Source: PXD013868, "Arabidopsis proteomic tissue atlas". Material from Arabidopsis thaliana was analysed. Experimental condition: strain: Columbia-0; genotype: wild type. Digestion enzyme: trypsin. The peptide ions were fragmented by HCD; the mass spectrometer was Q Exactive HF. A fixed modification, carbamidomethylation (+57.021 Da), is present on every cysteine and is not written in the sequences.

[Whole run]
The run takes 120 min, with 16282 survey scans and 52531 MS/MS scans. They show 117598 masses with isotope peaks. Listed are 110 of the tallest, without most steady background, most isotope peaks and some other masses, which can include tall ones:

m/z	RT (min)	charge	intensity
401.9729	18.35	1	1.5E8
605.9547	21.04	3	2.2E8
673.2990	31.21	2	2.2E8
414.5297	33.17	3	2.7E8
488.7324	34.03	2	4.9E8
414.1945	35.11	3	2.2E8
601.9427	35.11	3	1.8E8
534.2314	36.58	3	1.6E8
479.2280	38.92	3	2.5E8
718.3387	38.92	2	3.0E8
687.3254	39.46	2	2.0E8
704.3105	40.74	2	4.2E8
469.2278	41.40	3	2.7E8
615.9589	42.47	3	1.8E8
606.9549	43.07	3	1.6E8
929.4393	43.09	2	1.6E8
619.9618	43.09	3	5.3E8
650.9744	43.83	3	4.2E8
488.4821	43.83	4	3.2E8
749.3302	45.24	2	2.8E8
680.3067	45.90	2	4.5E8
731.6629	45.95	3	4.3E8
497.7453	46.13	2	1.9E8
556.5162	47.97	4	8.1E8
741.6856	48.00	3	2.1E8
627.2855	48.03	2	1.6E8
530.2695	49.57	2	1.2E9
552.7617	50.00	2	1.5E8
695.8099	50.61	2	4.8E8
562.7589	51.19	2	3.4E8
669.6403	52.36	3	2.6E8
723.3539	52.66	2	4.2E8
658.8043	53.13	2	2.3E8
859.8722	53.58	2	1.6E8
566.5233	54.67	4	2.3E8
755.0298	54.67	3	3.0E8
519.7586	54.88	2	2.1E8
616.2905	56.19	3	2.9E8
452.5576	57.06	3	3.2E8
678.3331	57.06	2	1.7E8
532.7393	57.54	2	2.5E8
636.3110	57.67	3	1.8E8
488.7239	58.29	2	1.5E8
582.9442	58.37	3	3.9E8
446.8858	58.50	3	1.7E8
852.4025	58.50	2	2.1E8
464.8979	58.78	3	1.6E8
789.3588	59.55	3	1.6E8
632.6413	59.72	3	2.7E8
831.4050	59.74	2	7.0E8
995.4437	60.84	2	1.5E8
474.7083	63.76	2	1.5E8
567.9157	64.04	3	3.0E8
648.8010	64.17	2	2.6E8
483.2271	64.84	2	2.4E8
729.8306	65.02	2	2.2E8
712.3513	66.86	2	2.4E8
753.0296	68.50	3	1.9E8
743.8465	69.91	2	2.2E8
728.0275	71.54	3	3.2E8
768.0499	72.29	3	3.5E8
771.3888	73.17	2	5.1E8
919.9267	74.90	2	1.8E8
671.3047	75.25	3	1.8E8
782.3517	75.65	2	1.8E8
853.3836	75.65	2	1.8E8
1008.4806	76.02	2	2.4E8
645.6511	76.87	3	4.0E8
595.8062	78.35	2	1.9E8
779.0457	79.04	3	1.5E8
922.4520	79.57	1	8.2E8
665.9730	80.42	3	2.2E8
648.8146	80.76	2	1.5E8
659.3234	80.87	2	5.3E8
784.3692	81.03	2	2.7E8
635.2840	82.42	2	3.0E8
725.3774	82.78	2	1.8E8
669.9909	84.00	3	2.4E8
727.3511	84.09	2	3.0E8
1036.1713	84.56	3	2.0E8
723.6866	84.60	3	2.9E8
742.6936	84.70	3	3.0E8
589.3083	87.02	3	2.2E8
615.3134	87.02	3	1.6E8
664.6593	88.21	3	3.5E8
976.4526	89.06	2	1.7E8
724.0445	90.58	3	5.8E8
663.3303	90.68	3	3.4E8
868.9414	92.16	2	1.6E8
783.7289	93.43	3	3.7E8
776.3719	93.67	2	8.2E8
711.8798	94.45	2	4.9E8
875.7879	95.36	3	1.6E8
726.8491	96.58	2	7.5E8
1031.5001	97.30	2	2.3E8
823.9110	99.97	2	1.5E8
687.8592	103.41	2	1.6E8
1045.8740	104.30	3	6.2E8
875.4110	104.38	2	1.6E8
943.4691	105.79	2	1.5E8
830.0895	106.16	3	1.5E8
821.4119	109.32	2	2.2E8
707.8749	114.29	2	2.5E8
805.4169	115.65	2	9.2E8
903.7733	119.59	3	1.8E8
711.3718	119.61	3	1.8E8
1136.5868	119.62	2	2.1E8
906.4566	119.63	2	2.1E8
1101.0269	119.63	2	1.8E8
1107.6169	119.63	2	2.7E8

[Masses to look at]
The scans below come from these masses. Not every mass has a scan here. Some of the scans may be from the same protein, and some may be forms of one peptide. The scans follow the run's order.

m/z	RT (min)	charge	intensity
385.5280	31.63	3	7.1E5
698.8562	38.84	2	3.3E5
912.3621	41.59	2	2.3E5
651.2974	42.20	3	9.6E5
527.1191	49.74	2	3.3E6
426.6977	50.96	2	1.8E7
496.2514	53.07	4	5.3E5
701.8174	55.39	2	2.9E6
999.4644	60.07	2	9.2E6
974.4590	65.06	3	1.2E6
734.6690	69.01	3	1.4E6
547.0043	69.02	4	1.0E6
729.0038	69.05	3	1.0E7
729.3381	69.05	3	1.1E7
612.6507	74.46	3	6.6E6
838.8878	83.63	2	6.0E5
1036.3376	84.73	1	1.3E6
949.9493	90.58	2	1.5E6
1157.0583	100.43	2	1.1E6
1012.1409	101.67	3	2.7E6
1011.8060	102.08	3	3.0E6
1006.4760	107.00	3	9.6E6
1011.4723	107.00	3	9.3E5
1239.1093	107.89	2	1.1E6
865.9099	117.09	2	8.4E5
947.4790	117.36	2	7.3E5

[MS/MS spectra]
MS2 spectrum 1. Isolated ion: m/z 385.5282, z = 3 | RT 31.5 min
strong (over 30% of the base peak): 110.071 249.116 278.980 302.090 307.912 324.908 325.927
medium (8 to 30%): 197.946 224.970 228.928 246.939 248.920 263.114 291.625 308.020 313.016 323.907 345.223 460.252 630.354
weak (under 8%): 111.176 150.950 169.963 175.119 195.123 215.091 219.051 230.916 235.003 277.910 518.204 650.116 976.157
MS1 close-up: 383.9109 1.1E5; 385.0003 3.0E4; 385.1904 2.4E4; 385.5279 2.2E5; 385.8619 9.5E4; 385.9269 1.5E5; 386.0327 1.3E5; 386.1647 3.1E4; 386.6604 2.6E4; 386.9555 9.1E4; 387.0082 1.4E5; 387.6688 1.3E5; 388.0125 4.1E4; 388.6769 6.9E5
Ion assignments: y1 = 175.119, y3 = 345.223, y4 = 460.252, y6 = 630.354, b4(2+) = 263.114, b5(2+) = 291.625, immonium H = 110.071
What it could be: {"HYSHGIDGLR": "99%"}

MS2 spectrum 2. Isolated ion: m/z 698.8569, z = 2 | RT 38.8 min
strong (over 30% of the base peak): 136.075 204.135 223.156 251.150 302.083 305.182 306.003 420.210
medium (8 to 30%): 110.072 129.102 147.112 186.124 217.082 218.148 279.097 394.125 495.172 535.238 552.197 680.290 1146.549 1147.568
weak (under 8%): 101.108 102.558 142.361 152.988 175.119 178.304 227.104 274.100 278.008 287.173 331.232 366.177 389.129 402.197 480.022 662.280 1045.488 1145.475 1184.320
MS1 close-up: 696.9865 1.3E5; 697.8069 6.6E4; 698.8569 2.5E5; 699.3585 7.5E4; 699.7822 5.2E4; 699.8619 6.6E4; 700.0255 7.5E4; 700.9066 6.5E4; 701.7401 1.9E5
Ion assignments: y1 = 147.112, y2 = 218.148, y3 = 331.232, y11 = 1146.549, b2 = 251.150, b3 = 366.177, y1-H2O = 129.102, a2 = 223.156, immonium K = 101.108, immonium H = 110.072
What it could be: {"HLDAEDGQTVIAK": "80%"}

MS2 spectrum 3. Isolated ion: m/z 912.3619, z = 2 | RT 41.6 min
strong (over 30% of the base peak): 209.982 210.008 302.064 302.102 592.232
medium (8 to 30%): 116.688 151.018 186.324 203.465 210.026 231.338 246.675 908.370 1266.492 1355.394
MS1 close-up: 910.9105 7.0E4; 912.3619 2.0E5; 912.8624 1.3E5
Ion assignments: y4 = 592.232, y8 = 908.370, y11 = 1266.492
What it could be: {"AEEDLENDASSAPCCR": "60%"}

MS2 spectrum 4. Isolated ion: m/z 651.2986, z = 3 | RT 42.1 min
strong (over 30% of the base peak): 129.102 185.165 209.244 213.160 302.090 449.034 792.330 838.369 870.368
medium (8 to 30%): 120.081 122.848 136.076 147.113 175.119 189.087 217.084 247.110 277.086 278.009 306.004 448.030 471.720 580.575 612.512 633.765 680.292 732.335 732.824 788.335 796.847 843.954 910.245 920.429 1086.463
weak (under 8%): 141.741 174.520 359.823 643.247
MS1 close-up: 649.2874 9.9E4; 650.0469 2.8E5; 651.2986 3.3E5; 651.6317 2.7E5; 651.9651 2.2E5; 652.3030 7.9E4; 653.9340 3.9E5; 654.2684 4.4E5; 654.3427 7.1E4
Ion assignments: y1 = 147.113, y7 = 792.330, y8 = 920.429, y13(2+) = 732.335, y14(2+) = 796.847, y15(2+) = 870.368, b2 = 213.160, y1-H2O = 129.102, y14-NH3(2+) = 788.335, y15-CH4SO(2+) = 838.369, b12-NH3(2+) = 680.292, a2 = 185.165, int SE-CO = 189.087, int SE = 217.084, int VM(ox) = 247.110, int M(ox)E = 277.086
What it could be: {"IVM(ox)EEEDAVKSEEENGK": "90%"}

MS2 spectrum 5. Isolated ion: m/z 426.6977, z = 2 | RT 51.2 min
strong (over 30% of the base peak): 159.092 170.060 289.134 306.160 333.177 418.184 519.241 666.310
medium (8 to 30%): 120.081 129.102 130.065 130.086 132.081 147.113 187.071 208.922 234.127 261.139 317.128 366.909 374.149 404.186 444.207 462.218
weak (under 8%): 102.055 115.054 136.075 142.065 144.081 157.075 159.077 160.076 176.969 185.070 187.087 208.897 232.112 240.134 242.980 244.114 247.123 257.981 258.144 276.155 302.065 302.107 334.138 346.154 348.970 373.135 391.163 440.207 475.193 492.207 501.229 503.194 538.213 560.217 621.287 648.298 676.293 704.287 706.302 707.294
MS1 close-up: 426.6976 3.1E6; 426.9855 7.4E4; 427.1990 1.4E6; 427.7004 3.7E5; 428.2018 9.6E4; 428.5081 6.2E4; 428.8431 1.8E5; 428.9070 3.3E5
Ion assignments: y1 = 147.113, y2 = 276.155, y3 = 333.177, y4 = 462.218, y5 = 519.241, y6 = 666.310, y1-H2O = 129.102, y1-NH3 = 130.086, y2-H2O = 258.144, y4-H2O = 444.207, y5-H2O = 501.229, y6-H2O = 648.298, a2 = 306.160, prec-NH3(2+) = 418.184, int GE-CO = 159.077, int GE = 187.071, int FGE = 334.138, int GEGE = 373.135, int FGEG = 391.163, immonium E = 102.055, immonium F = 120.081, immonium W = 159.092
What it could be: {"WFGEGEK": "99%"}

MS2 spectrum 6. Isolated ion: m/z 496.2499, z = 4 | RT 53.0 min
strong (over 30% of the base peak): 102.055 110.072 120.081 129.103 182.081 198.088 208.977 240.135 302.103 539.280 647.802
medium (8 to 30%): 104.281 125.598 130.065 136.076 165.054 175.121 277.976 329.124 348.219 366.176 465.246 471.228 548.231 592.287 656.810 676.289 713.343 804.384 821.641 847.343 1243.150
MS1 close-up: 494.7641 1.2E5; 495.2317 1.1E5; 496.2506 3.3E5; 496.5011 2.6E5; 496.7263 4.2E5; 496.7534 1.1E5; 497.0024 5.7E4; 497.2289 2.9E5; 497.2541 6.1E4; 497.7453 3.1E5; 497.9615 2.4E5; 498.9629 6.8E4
Ion assignments: y1 = 175.121, y4 = 548.231, y5 = 676.289, y6 = 804.384, y7(2+) = 471.228, y9(2+) = 592.287, y10(2+) = 656.810, y11(2+) = 713.343, y10-H2O(2+) = 647.802, b2-H2O = 240.135, b5-H2O = 539.280, a1 = 102.055, immonium H = 110.072
What it could be: {"EKEGLLEELHKQDEER": "99%"}

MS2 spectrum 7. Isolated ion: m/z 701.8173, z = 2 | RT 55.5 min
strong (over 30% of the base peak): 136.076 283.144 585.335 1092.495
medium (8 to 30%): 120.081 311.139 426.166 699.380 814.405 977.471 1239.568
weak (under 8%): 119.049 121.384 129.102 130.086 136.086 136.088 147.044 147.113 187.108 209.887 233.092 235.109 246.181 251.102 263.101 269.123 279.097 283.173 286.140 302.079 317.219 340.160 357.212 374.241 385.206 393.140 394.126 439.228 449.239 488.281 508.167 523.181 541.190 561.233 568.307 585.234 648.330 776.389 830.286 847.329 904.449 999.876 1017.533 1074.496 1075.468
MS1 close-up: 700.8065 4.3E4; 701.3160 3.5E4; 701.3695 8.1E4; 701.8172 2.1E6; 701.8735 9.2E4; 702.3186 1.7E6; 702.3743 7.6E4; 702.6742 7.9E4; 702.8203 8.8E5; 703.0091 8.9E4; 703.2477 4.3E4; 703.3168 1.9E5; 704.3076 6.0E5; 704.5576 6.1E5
Ion assignments: y1 = 147.113, y2 = 246.181, y3 = 317.219, y4 = 374.241, y5 = 488.281, y6 = 585.335, y7 = 699.380, y8 = 814.405, y9 = 977.471, y10 = 1092.495, y11 = 1239.568, b2 = 311.139, b3 = 426.166, y1-H2O = 129.102, y1-NH3 = 130.086, y4-NH3 = 357.212, y6-NH3 = 568.307, y10-H2O = 1074.496, y10-NH3 = 1075.468, a2 = 283.144, int FD-CO = 235.109, int DY-CO = 251.102, int FD = 263.101, int PNG = 269.123, int DY = 279.097, int PNGA = 340.160, int YDN = 393.140, int DYD = 394.126, int PNGAV = 439.228, int DYDN = 508.167, int FDYD = 541.190, immonium F = 120.081, immonium Y = 136.076
What it could be: {"YFDYDNPNGAVK": "99%"}
Probably co-isolated: GLDVIQQAQSGTGK [z=2] - b3 = 286.140, b4 = 385.206, y7 = 648.330, y8 = 776.389, y9 = 904.449, y10 = 1017.533

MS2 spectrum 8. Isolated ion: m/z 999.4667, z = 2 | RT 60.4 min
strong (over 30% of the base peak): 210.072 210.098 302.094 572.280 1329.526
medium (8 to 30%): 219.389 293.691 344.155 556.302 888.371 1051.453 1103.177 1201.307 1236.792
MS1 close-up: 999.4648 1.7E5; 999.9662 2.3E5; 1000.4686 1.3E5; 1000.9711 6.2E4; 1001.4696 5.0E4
Ion assignments: y5 = 572.280, y8 = 888.371, y9 = 1051.453, y11 = 1329.526, b5 = 556.302, y3-NH3 = 344.155
What it could be: {"VLSQQIDYYSNDPNADR": "90%"}

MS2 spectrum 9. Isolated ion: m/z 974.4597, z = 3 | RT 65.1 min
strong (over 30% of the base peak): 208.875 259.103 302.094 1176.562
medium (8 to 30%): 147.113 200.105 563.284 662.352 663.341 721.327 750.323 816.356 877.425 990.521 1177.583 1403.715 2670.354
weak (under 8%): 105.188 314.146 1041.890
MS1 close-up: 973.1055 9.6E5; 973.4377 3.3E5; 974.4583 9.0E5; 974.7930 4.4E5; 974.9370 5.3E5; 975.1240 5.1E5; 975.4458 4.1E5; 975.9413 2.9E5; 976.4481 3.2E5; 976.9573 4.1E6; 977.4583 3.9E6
Ion assignments: y1 = 147.113, y9 = 877.425, y10 = 990.521, y12 = 1176.562, y14 = 1403.715, b2 = 200.105, b3 = 314.146, b15(2+) = 816.356, b14-H2O(2+) = 750.323
What it could be: {"AQNPHVESSHDESVNIGELSGSDALEAK picked at isotope +1": "90%"}

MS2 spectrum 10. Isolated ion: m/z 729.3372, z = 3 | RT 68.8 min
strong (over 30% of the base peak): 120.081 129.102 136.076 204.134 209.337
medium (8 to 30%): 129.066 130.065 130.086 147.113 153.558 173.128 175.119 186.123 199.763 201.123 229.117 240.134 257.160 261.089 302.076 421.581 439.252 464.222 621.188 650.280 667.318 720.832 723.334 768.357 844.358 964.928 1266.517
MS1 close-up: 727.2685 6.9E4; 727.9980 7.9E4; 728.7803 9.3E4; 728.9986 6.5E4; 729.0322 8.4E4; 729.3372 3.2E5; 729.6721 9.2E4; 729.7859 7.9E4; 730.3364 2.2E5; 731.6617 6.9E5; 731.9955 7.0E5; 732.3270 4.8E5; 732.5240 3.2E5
Ion assignments: y1 = 147.113, y2 = 204.134, y4 = 464.222, y6 = 650.280, y11 = 1266.517, y17(2+) = 964.928, b2 = 257.160, b13(2+) = 768.357, y1-H2O = 129.102, y1-NH3 = 130.086, y2-H2O = 186.123, b2-NH3 = 240.134, b2-H2O(2+) = 120.081, prec-NH3(3+) = 723.334
What it could be: {"KQSISDFLDEDEKADMEGK picked at isotope +1": "90%"}

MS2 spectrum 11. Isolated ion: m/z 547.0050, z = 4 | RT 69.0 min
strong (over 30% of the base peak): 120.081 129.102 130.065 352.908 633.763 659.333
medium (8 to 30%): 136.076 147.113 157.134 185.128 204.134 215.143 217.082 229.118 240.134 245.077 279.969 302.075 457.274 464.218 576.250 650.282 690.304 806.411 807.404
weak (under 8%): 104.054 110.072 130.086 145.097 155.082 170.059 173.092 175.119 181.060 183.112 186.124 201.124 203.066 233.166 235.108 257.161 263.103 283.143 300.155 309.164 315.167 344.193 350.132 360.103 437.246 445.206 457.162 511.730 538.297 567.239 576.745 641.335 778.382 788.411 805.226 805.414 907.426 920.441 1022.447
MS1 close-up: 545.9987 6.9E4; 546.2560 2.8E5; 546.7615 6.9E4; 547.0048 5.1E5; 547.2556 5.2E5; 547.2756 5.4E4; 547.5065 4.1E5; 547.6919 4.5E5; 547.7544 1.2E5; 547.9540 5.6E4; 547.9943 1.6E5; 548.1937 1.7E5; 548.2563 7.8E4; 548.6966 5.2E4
Ion assignments: y1 = 147.113, y2 = 204.134, y4 = 464.218, y6 = 650.282, y7 = 778.382, y8 = 907.426, y9 = 1022.447, y9(2+) = 511.730, y10(2+) = 576.250, y11(2+) = 633.763, y12(2+) = 690.304, b2 = 257.161, b3 = 344.193, b4 = 457.274, b6 = 659.333, b7 = 806.411, y1-H2O = 129.102, y1-NH3 = 130.086, y2-H2O = 186.124, y3-H2O = 315.167, y8-H2O(2+) = 445.206, y10-H2O(2+) = 567.239, b2-NH3 = 240.134, b2-H2O(2+) = 120.081, b6-H2O = 641.335, int SI-H2O = 183.112, int SI = 201.124, int SD = 203.066, int DE-CO = 217.082, int LD = 229.118, int DF-CO = 235.108, int DE = 245.077, int DF = 263.103, int SDF = 350.132, int DED = 360.103, immonium M = 104.054
What it could be: {"KQSISDFLDEDEKADMEGK": "99%"}

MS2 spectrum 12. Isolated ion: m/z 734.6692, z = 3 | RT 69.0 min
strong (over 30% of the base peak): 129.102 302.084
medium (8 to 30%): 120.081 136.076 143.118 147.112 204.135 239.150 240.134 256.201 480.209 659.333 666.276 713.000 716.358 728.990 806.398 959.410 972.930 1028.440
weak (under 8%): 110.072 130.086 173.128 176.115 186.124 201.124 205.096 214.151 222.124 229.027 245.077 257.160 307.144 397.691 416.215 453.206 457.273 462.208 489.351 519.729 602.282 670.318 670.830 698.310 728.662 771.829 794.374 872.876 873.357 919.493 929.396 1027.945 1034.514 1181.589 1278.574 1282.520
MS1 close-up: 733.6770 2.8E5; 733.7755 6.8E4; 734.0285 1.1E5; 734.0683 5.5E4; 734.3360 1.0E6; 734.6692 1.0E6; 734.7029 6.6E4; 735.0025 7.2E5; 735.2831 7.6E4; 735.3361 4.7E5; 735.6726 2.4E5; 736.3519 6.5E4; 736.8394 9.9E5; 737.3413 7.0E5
Ion assignments: y1 = 147.112, y2 = 204.135, y4 = 480.209, y6 = 666.276, y7 = 794.374, y7(2+) = 397.691, y8(2+) = 462.208, y9(2+) = 519.729, y11 = 1282.520, y12(2+) = 698.310, y13(2+) = 771.829, y15(2+) = 872.876, y16(2+) = 929.396, y17(2+) = 972.930, b2 = 257.160, b4 = 457.273, b6 = 659.333, b7 = 806.398, b8 = 919.493, b9 = 1034.514, b11 = 1278.574, b18(2+) = 1027.945, y1-H2O = 129.102, y1-NH3 = 130.086, y2-H2O = 186.124, y4-CH4SO = 416.215, y8-H2O(2+) = 453.206, y18-NH3(2+) = 1028.440, b2-H2O = 239.150, b2-NH3 = 240.134, b2-H2O(2+) = 120.081, prec-CH4SO(3+) = 713.000, prec-NH3(3+) = 728.662, int SI-CO = 173.128, int SI = 201.124, int DE = 245.077, prec-NH3(3+)+i = 728.990
What it could be: {"KQSISDFLDEDEKADM(ox)EGK picked at isotope +1": "99%"}

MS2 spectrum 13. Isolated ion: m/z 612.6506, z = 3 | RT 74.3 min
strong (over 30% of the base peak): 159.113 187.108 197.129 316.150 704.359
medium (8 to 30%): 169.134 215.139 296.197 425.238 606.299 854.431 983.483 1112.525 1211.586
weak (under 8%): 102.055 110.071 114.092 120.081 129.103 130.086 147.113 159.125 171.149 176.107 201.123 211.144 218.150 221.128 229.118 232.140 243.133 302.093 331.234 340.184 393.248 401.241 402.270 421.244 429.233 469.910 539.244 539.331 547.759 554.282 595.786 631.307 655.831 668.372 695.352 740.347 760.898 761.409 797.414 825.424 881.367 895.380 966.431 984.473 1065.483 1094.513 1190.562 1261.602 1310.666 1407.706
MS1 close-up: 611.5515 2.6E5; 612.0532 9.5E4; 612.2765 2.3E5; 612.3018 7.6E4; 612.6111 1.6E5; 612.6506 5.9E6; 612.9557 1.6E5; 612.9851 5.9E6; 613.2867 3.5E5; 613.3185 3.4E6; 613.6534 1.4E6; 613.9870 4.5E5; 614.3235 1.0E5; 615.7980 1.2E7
Ion assignments: y1 = 147.113, y2 = 218.150, y3 = 331.234, y4 = 402.270, y5 = 539.331, y6 = 668.372, y7 = 797.414, y8 = 854.431, y9 = 983.483, y10 = 1112.525, y11 = 1211.586, y11(2+) = 606.299, y12 = 1310.666, y12(2+) = 655.831, y13 = 1407.706, y13(2+) = 704.359, y14(2+) = 760.898, y15(2+) = 825.424, b2 = 187.108, b3 = 316.150, b4 = 429.233, y1-H2O = 129.103, y1-NH3 = 130.086, y2-NH3 = 201.123, y10-H2O = 1094.513, y10-H2O(2+) = 547.759, y13-H2O(2+) = 695.352, a2 = 159.113, a4 = 401.241, int PV-CO = 169.134, int PV = 197.129, int IP = 211.144, int EI-CO = 215.139, int VE = 229.118, int EI = 243.133, int PVV = 296.197, int EIP = 340.184, int PVVE = 425.238, int PVVEE = 554.282, immonium E = 102.055, immonium H = 110.071
What it could be: {"SVEIPVVEEGEEHALAK": "99%"}

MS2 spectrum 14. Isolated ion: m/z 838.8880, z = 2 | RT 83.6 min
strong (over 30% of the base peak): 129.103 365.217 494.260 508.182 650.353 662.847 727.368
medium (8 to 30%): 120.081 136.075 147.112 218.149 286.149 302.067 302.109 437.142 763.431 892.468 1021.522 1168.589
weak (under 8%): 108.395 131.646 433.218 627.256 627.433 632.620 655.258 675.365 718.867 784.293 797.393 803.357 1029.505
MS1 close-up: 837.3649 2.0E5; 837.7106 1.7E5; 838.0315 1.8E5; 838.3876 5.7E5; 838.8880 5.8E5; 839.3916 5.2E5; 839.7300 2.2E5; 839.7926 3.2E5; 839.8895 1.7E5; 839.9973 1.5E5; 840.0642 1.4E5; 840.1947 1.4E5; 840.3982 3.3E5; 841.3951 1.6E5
Ion assignments: none made
What it could be: no confident match

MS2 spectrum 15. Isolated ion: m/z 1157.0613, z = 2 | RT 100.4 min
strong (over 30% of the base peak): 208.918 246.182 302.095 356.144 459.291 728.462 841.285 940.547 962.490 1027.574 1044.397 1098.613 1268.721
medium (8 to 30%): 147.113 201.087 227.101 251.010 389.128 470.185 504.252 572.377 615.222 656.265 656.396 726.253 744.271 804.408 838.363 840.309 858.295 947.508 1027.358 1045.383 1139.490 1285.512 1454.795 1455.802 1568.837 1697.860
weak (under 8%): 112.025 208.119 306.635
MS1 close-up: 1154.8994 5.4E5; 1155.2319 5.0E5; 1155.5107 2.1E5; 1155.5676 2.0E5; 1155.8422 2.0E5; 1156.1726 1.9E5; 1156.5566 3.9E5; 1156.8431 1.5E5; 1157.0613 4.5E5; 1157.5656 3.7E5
Ion assignments: y1 = 147.113, y2 = 246.182, y4 = 459.291, y5 = 572.377, y7 = 728.462, y9 = 940.547, y10 = 1027.574, y11 = 1098.613, y13 = 1268.721, y14 = 1454.795, y15 = 1568.837, y16 = 1697.860, y18(2+) = 962.490, b3 = 302.095, b4 = 389.128, b6 = 615.222, b7 = 744.271, b8 = 858.295, b9 = 1044.397, b12 = 1285.512, b7-H2O = 726.253, b8-H2O = 840.309, b8-NH3 = 841.285, b9-NH3 = 1027.358, int PE = 227.101, int PEE = 356.144, int PEEN = 470.185, int PEENW = 656.265, y14+i = 1455.802
What it could be: {"N(deam)GESPEENWLGASPDGVINVVK picked at isotope +1": "90%"}

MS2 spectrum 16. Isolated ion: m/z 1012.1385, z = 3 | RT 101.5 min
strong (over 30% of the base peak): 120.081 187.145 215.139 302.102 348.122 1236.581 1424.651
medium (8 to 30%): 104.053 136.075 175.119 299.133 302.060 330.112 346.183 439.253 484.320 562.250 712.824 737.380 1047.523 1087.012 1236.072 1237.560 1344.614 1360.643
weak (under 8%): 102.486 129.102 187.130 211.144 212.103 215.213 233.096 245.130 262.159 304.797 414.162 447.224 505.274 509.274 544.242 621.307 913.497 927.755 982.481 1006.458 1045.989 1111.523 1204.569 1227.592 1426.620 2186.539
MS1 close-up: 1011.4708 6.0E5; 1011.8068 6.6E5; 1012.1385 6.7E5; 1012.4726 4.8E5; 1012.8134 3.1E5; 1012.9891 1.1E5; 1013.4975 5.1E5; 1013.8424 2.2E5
Ion assignments: y1 = 175.119, y5 = 621.307, y9 = 1111.523, y12 = 1424.651, y12(2+) = 712.824, y18(2+) = 1087.012, y21(2+) = 1236.072, b2 = 215.139, b3 = 346.183, b4 = 447.224, b5 = 562.250, y9-CH4SO = 1047.523, y12-CH4SO = 1360.643, y21-NH3(2+) = 1227.592, b5-H2O = 544.242, a2 = 187.145, int PI = 211.144, int PN = 212.103, int MT = 233.096, int LM = 245.130, int PNS = 299.133, int MTD-H2O = 330.112, int MTD = 348.122, int DPNS = 414.162, int PIID = 439.253, immonium M = 104.053, immonium F = 120.081, immonium Y = 136.075, y21(2+)+i = 1236.581
What it could be: {"TLMTDPNSPIIDFYPTDFEVDM(ox)NGKR picked at isotope +2": "65%", "TLMTDPN(deam)SPIIDFYPTDFEVDM(ox)NGKR picked at isotope +1": "20%"}
Deamidation and a 13C precursor both add about 1 Da.

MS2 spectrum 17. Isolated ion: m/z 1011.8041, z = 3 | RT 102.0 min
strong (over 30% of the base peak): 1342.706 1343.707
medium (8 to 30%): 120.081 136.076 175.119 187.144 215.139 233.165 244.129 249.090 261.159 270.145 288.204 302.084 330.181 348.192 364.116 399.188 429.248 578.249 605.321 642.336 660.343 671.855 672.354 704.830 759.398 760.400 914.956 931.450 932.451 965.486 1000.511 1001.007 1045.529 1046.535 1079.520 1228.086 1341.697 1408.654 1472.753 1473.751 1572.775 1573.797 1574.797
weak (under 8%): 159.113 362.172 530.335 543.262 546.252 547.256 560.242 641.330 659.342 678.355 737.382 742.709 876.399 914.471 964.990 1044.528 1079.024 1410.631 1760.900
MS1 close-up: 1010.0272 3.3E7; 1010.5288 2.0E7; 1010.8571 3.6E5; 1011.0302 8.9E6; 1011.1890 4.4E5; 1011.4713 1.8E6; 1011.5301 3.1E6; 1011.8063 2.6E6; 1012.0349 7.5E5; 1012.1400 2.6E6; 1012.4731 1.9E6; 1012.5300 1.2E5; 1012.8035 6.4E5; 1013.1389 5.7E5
Ion assignments: y1 = 175.119, y5 = 605.321, y12 = 1408.654, y12(2+) = 704.830, y18(2+) = 1079.024, y21(2+) = 1228.086, b2 = 215.139, b3 = 362.172, b5 = 578.249, b5-H2O = 560.242, a2 = 187.144, immonium F = 120.081, immonium Y = 136.076, y18(2+)+i = 1079.520
What it could be: {"TLM(ox)TDPNSPIIDFYPTDFEVDMNGKR picked at isotope +1": "90%"}

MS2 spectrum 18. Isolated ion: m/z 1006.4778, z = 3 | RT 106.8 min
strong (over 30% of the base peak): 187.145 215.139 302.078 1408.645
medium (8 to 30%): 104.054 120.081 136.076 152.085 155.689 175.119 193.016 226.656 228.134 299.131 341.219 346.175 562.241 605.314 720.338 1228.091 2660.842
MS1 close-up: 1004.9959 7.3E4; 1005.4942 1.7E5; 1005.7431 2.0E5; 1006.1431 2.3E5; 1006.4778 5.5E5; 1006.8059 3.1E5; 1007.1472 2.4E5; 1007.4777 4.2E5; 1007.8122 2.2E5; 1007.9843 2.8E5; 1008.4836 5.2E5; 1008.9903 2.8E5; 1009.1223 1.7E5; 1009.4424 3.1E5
Ion assignments: y1 = 175.119, y5 = 605.314, y6 = 720.338, y12 = 1408.645, y21(2+) = 1228.091, b2 = 215.139, b3 = 346.175, b5 = 562.241, a2 = 187.145, int PNS = 299.131, immonium M = 104.054, immonium F = 120.081, immonium Y = 136.076
What it could be: {"TLMTDPNSPIIDFYPTDFEVDMNGKR picked at isotope +1": "90%"}

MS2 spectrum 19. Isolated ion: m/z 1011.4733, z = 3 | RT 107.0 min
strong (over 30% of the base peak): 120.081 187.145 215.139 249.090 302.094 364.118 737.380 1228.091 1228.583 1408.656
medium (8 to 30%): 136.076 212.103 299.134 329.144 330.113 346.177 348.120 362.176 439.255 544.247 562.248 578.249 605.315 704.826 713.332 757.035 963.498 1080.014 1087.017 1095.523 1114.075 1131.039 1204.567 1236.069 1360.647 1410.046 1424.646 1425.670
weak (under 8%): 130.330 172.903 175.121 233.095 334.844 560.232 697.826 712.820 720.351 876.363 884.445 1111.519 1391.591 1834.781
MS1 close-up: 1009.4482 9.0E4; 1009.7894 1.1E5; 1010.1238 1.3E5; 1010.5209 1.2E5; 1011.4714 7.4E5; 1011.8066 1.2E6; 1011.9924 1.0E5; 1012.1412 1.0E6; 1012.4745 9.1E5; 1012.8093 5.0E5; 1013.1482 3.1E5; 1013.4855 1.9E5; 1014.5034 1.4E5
Ion assignments: y1 = 175.121, y5 = 605.315, y6 = 720.351, y9 = 1095.523, y12 = 1408.656, y12(2+) = 704.826, y21(2+) = 1228.091, b2 = 215.139, b3 = 362.176, b5 = 578.249, b8 = 876.363, b5-H2O = 560.232, a2 = 187.145, int PN = 212.103, int M(ox)T = 249.090, int PNS = 299.134, int M(ox)TD = 364.118, int PIID = 439.255, immonium F = 120.081, immonium Y = 136.076, y21(2+)+i = 1228.583
What it could be: {"TLM(ox)TDPNSPIIDFYPTDFEVDMNGKR": "90%"}

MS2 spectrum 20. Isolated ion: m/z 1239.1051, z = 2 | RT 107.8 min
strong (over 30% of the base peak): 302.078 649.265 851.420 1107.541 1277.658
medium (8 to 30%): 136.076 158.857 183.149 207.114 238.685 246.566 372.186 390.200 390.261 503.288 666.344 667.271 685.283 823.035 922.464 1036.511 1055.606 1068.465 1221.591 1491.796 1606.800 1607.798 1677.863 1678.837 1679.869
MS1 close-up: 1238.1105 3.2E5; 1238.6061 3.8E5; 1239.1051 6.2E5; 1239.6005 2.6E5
Ion assignments: y3 = 390.200, y4 = 503.288, y5 = 666.344, y7 = 851.420, y8 = 922.464, y9 = 1036.511, y10 = 1107.541, y12 = 1277.658, y14 = 1491.796, y15 = 1606.800, y16 = 1677.863, b6 = 685.283, y3-H2O = 372.186, b6-H2O = 667.271, a2 = 207.114, immonium Y = 136.076, y15+i = 1607.798
What it could be: {"SFYGTEIADTIGLANAGQYLQDK picked at isotope +2": "99%"}

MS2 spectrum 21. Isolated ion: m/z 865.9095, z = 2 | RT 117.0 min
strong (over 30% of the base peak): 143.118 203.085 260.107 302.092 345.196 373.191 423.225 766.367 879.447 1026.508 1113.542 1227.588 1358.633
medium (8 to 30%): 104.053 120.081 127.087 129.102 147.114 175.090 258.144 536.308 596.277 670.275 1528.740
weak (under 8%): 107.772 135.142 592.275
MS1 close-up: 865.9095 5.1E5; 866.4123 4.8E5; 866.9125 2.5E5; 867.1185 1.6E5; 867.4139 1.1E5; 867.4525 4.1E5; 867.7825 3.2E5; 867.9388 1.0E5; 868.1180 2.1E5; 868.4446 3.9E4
Ion assignments: none made
What it could be: not identified

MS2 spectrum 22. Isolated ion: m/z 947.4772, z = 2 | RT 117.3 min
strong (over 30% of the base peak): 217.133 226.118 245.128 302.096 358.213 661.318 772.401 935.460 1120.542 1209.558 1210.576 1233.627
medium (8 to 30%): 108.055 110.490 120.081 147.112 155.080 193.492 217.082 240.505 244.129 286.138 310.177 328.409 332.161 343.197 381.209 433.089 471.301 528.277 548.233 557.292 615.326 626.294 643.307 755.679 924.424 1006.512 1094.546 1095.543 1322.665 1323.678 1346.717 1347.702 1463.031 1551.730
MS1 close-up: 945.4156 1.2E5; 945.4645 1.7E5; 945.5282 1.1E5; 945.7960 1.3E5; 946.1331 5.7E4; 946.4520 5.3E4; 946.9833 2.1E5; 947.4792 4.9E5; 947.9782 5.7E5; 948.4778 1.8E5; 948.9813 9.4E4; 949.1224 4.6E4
Ion assignments: y1 = 147.112, y2 = 310.177, y3 = 381.209, y4 = 528.277, y6 = 772.401, y7 = 935.460, y8 = 1006.512, y9 = 1120.542, y10 = 1233.627, y11 = 1346.717, b2 = 217.082, b5 = 548.233, b6 = 661.318, b6-H2O = 643.307, int PF-CO = 217.133, int PF = 245.128, int SPF = 332.161, int PFL = 358.213, int PFFAY = 626.294, immonium F = 120.081
What it could be: {"TDSPFLINAYPFFAYK": "99%"}

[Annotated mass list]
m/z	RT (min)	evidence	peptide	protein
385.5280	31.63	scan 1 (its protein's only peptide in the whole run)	HYSHGIDGLR	hypothetical protein (A0A7G2DXT7) (rests on one peptide)
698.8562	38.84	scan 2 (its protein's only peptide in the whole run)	HLDAEDGQTVIAK (uncertain)	At3g63550, if the peptide is right (rests on one peptide)
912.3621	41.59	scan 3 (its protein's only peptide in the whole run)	AEEDLENDASSAPCCR (uncertain)	hypothetical protein (A0A178WHL2), if the peptide is right (rests on one peptide)
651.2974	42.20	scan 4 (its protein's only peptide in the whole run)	IVM(ox)EEEDAVKSEEENGK	CPSF73-I (rests on one peptide)
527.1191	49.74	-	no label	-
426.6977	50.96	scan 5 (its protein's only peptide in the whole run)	WFGEGEK	AAA+ ATPase domain-containing protein (A0A178UYB6) (rests on one peptide)
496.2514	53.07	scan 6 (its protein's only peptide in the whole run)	EKEGLLEELHKQDEER	HSFA4A (rests on one peptide)
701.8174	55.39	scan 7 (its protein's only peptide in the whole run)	YFDYDNPNGAVK	ARAD1 (rests on one peptide)
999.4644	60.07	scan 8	VLSQQIDYYSNDPNADR	VAMP711
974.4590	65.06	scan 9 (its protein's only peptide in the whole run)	AQNPHVESSHDESVNIGELSGSDALEAK picked at isotope +1	At2g44720/F16B22.21 (Q8RWQ1) (rests on one peptide)
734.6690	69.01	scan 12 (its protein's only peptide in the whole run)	KQSISDFLDEDEKADM(ox)EGK picked at isotope +1	TGH (rests on one peptide)
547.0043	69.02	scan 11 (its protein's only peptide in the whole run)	KQSISDFLDEDEKADMEGK	TGH (rests on one peptide)
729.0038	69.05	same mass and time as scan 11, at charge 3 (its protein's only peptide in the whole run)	KQSISDFLDEDEKADMEGK	TGH (rests on one peptide)
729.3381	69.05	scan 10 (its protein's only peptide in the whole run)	KQSISDFLDEDEKADMEGK picked at isotope +1	TGH (rests on one peptide)
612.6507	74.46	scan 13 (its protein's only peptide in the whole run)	SVEIPVVEEGEEHALAK	KLCR3 (rests on one peptide)
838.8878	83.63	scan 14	no label	-
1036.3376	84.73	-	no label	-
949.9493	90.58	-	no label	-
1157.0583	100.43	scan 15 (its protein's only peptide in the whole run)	N(deam)GESPEENWLGASPDGVINVVK picked at isotope +1	F16A14.4 (Q9LMH4) (rests on one peptide)
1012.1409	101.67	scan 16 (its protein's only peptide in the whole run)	TLMTDPNSPIIDFYPTDFEVDM(ox)NGKR picked at isotope +2 (uncertain)	XRN3 (rests on one peptide)
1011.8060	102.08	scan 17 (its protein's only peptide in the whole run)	TLM(ox)TDPNSPIIDFYPTDFEVDMNGKR picked at isotope +1	XRN3 (rests on one peptide)
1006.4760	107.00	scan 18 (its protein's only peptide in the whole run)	TLMTDPNSPIIDFYPTDFEVDMNGKR picked at isotope +1	XRN3 (rests on one peptide)
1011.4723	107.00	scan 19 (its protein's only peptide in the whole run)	TLM(ox)TDPNSPIIDFYPTDFEVDMNGKR	XRN3 (rests on one peptide)
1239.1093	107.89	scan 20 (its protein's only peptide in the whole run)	SFYGTEIADTIGLANAGQYLQDK picked at isotope +2	NRAMP4 (rests on one peptide)
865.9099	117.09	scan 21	no label	-
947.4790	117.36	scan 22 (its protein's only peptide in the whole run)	TDSPFLINAYPFFAYK	At1g32860 (rests on one peptide)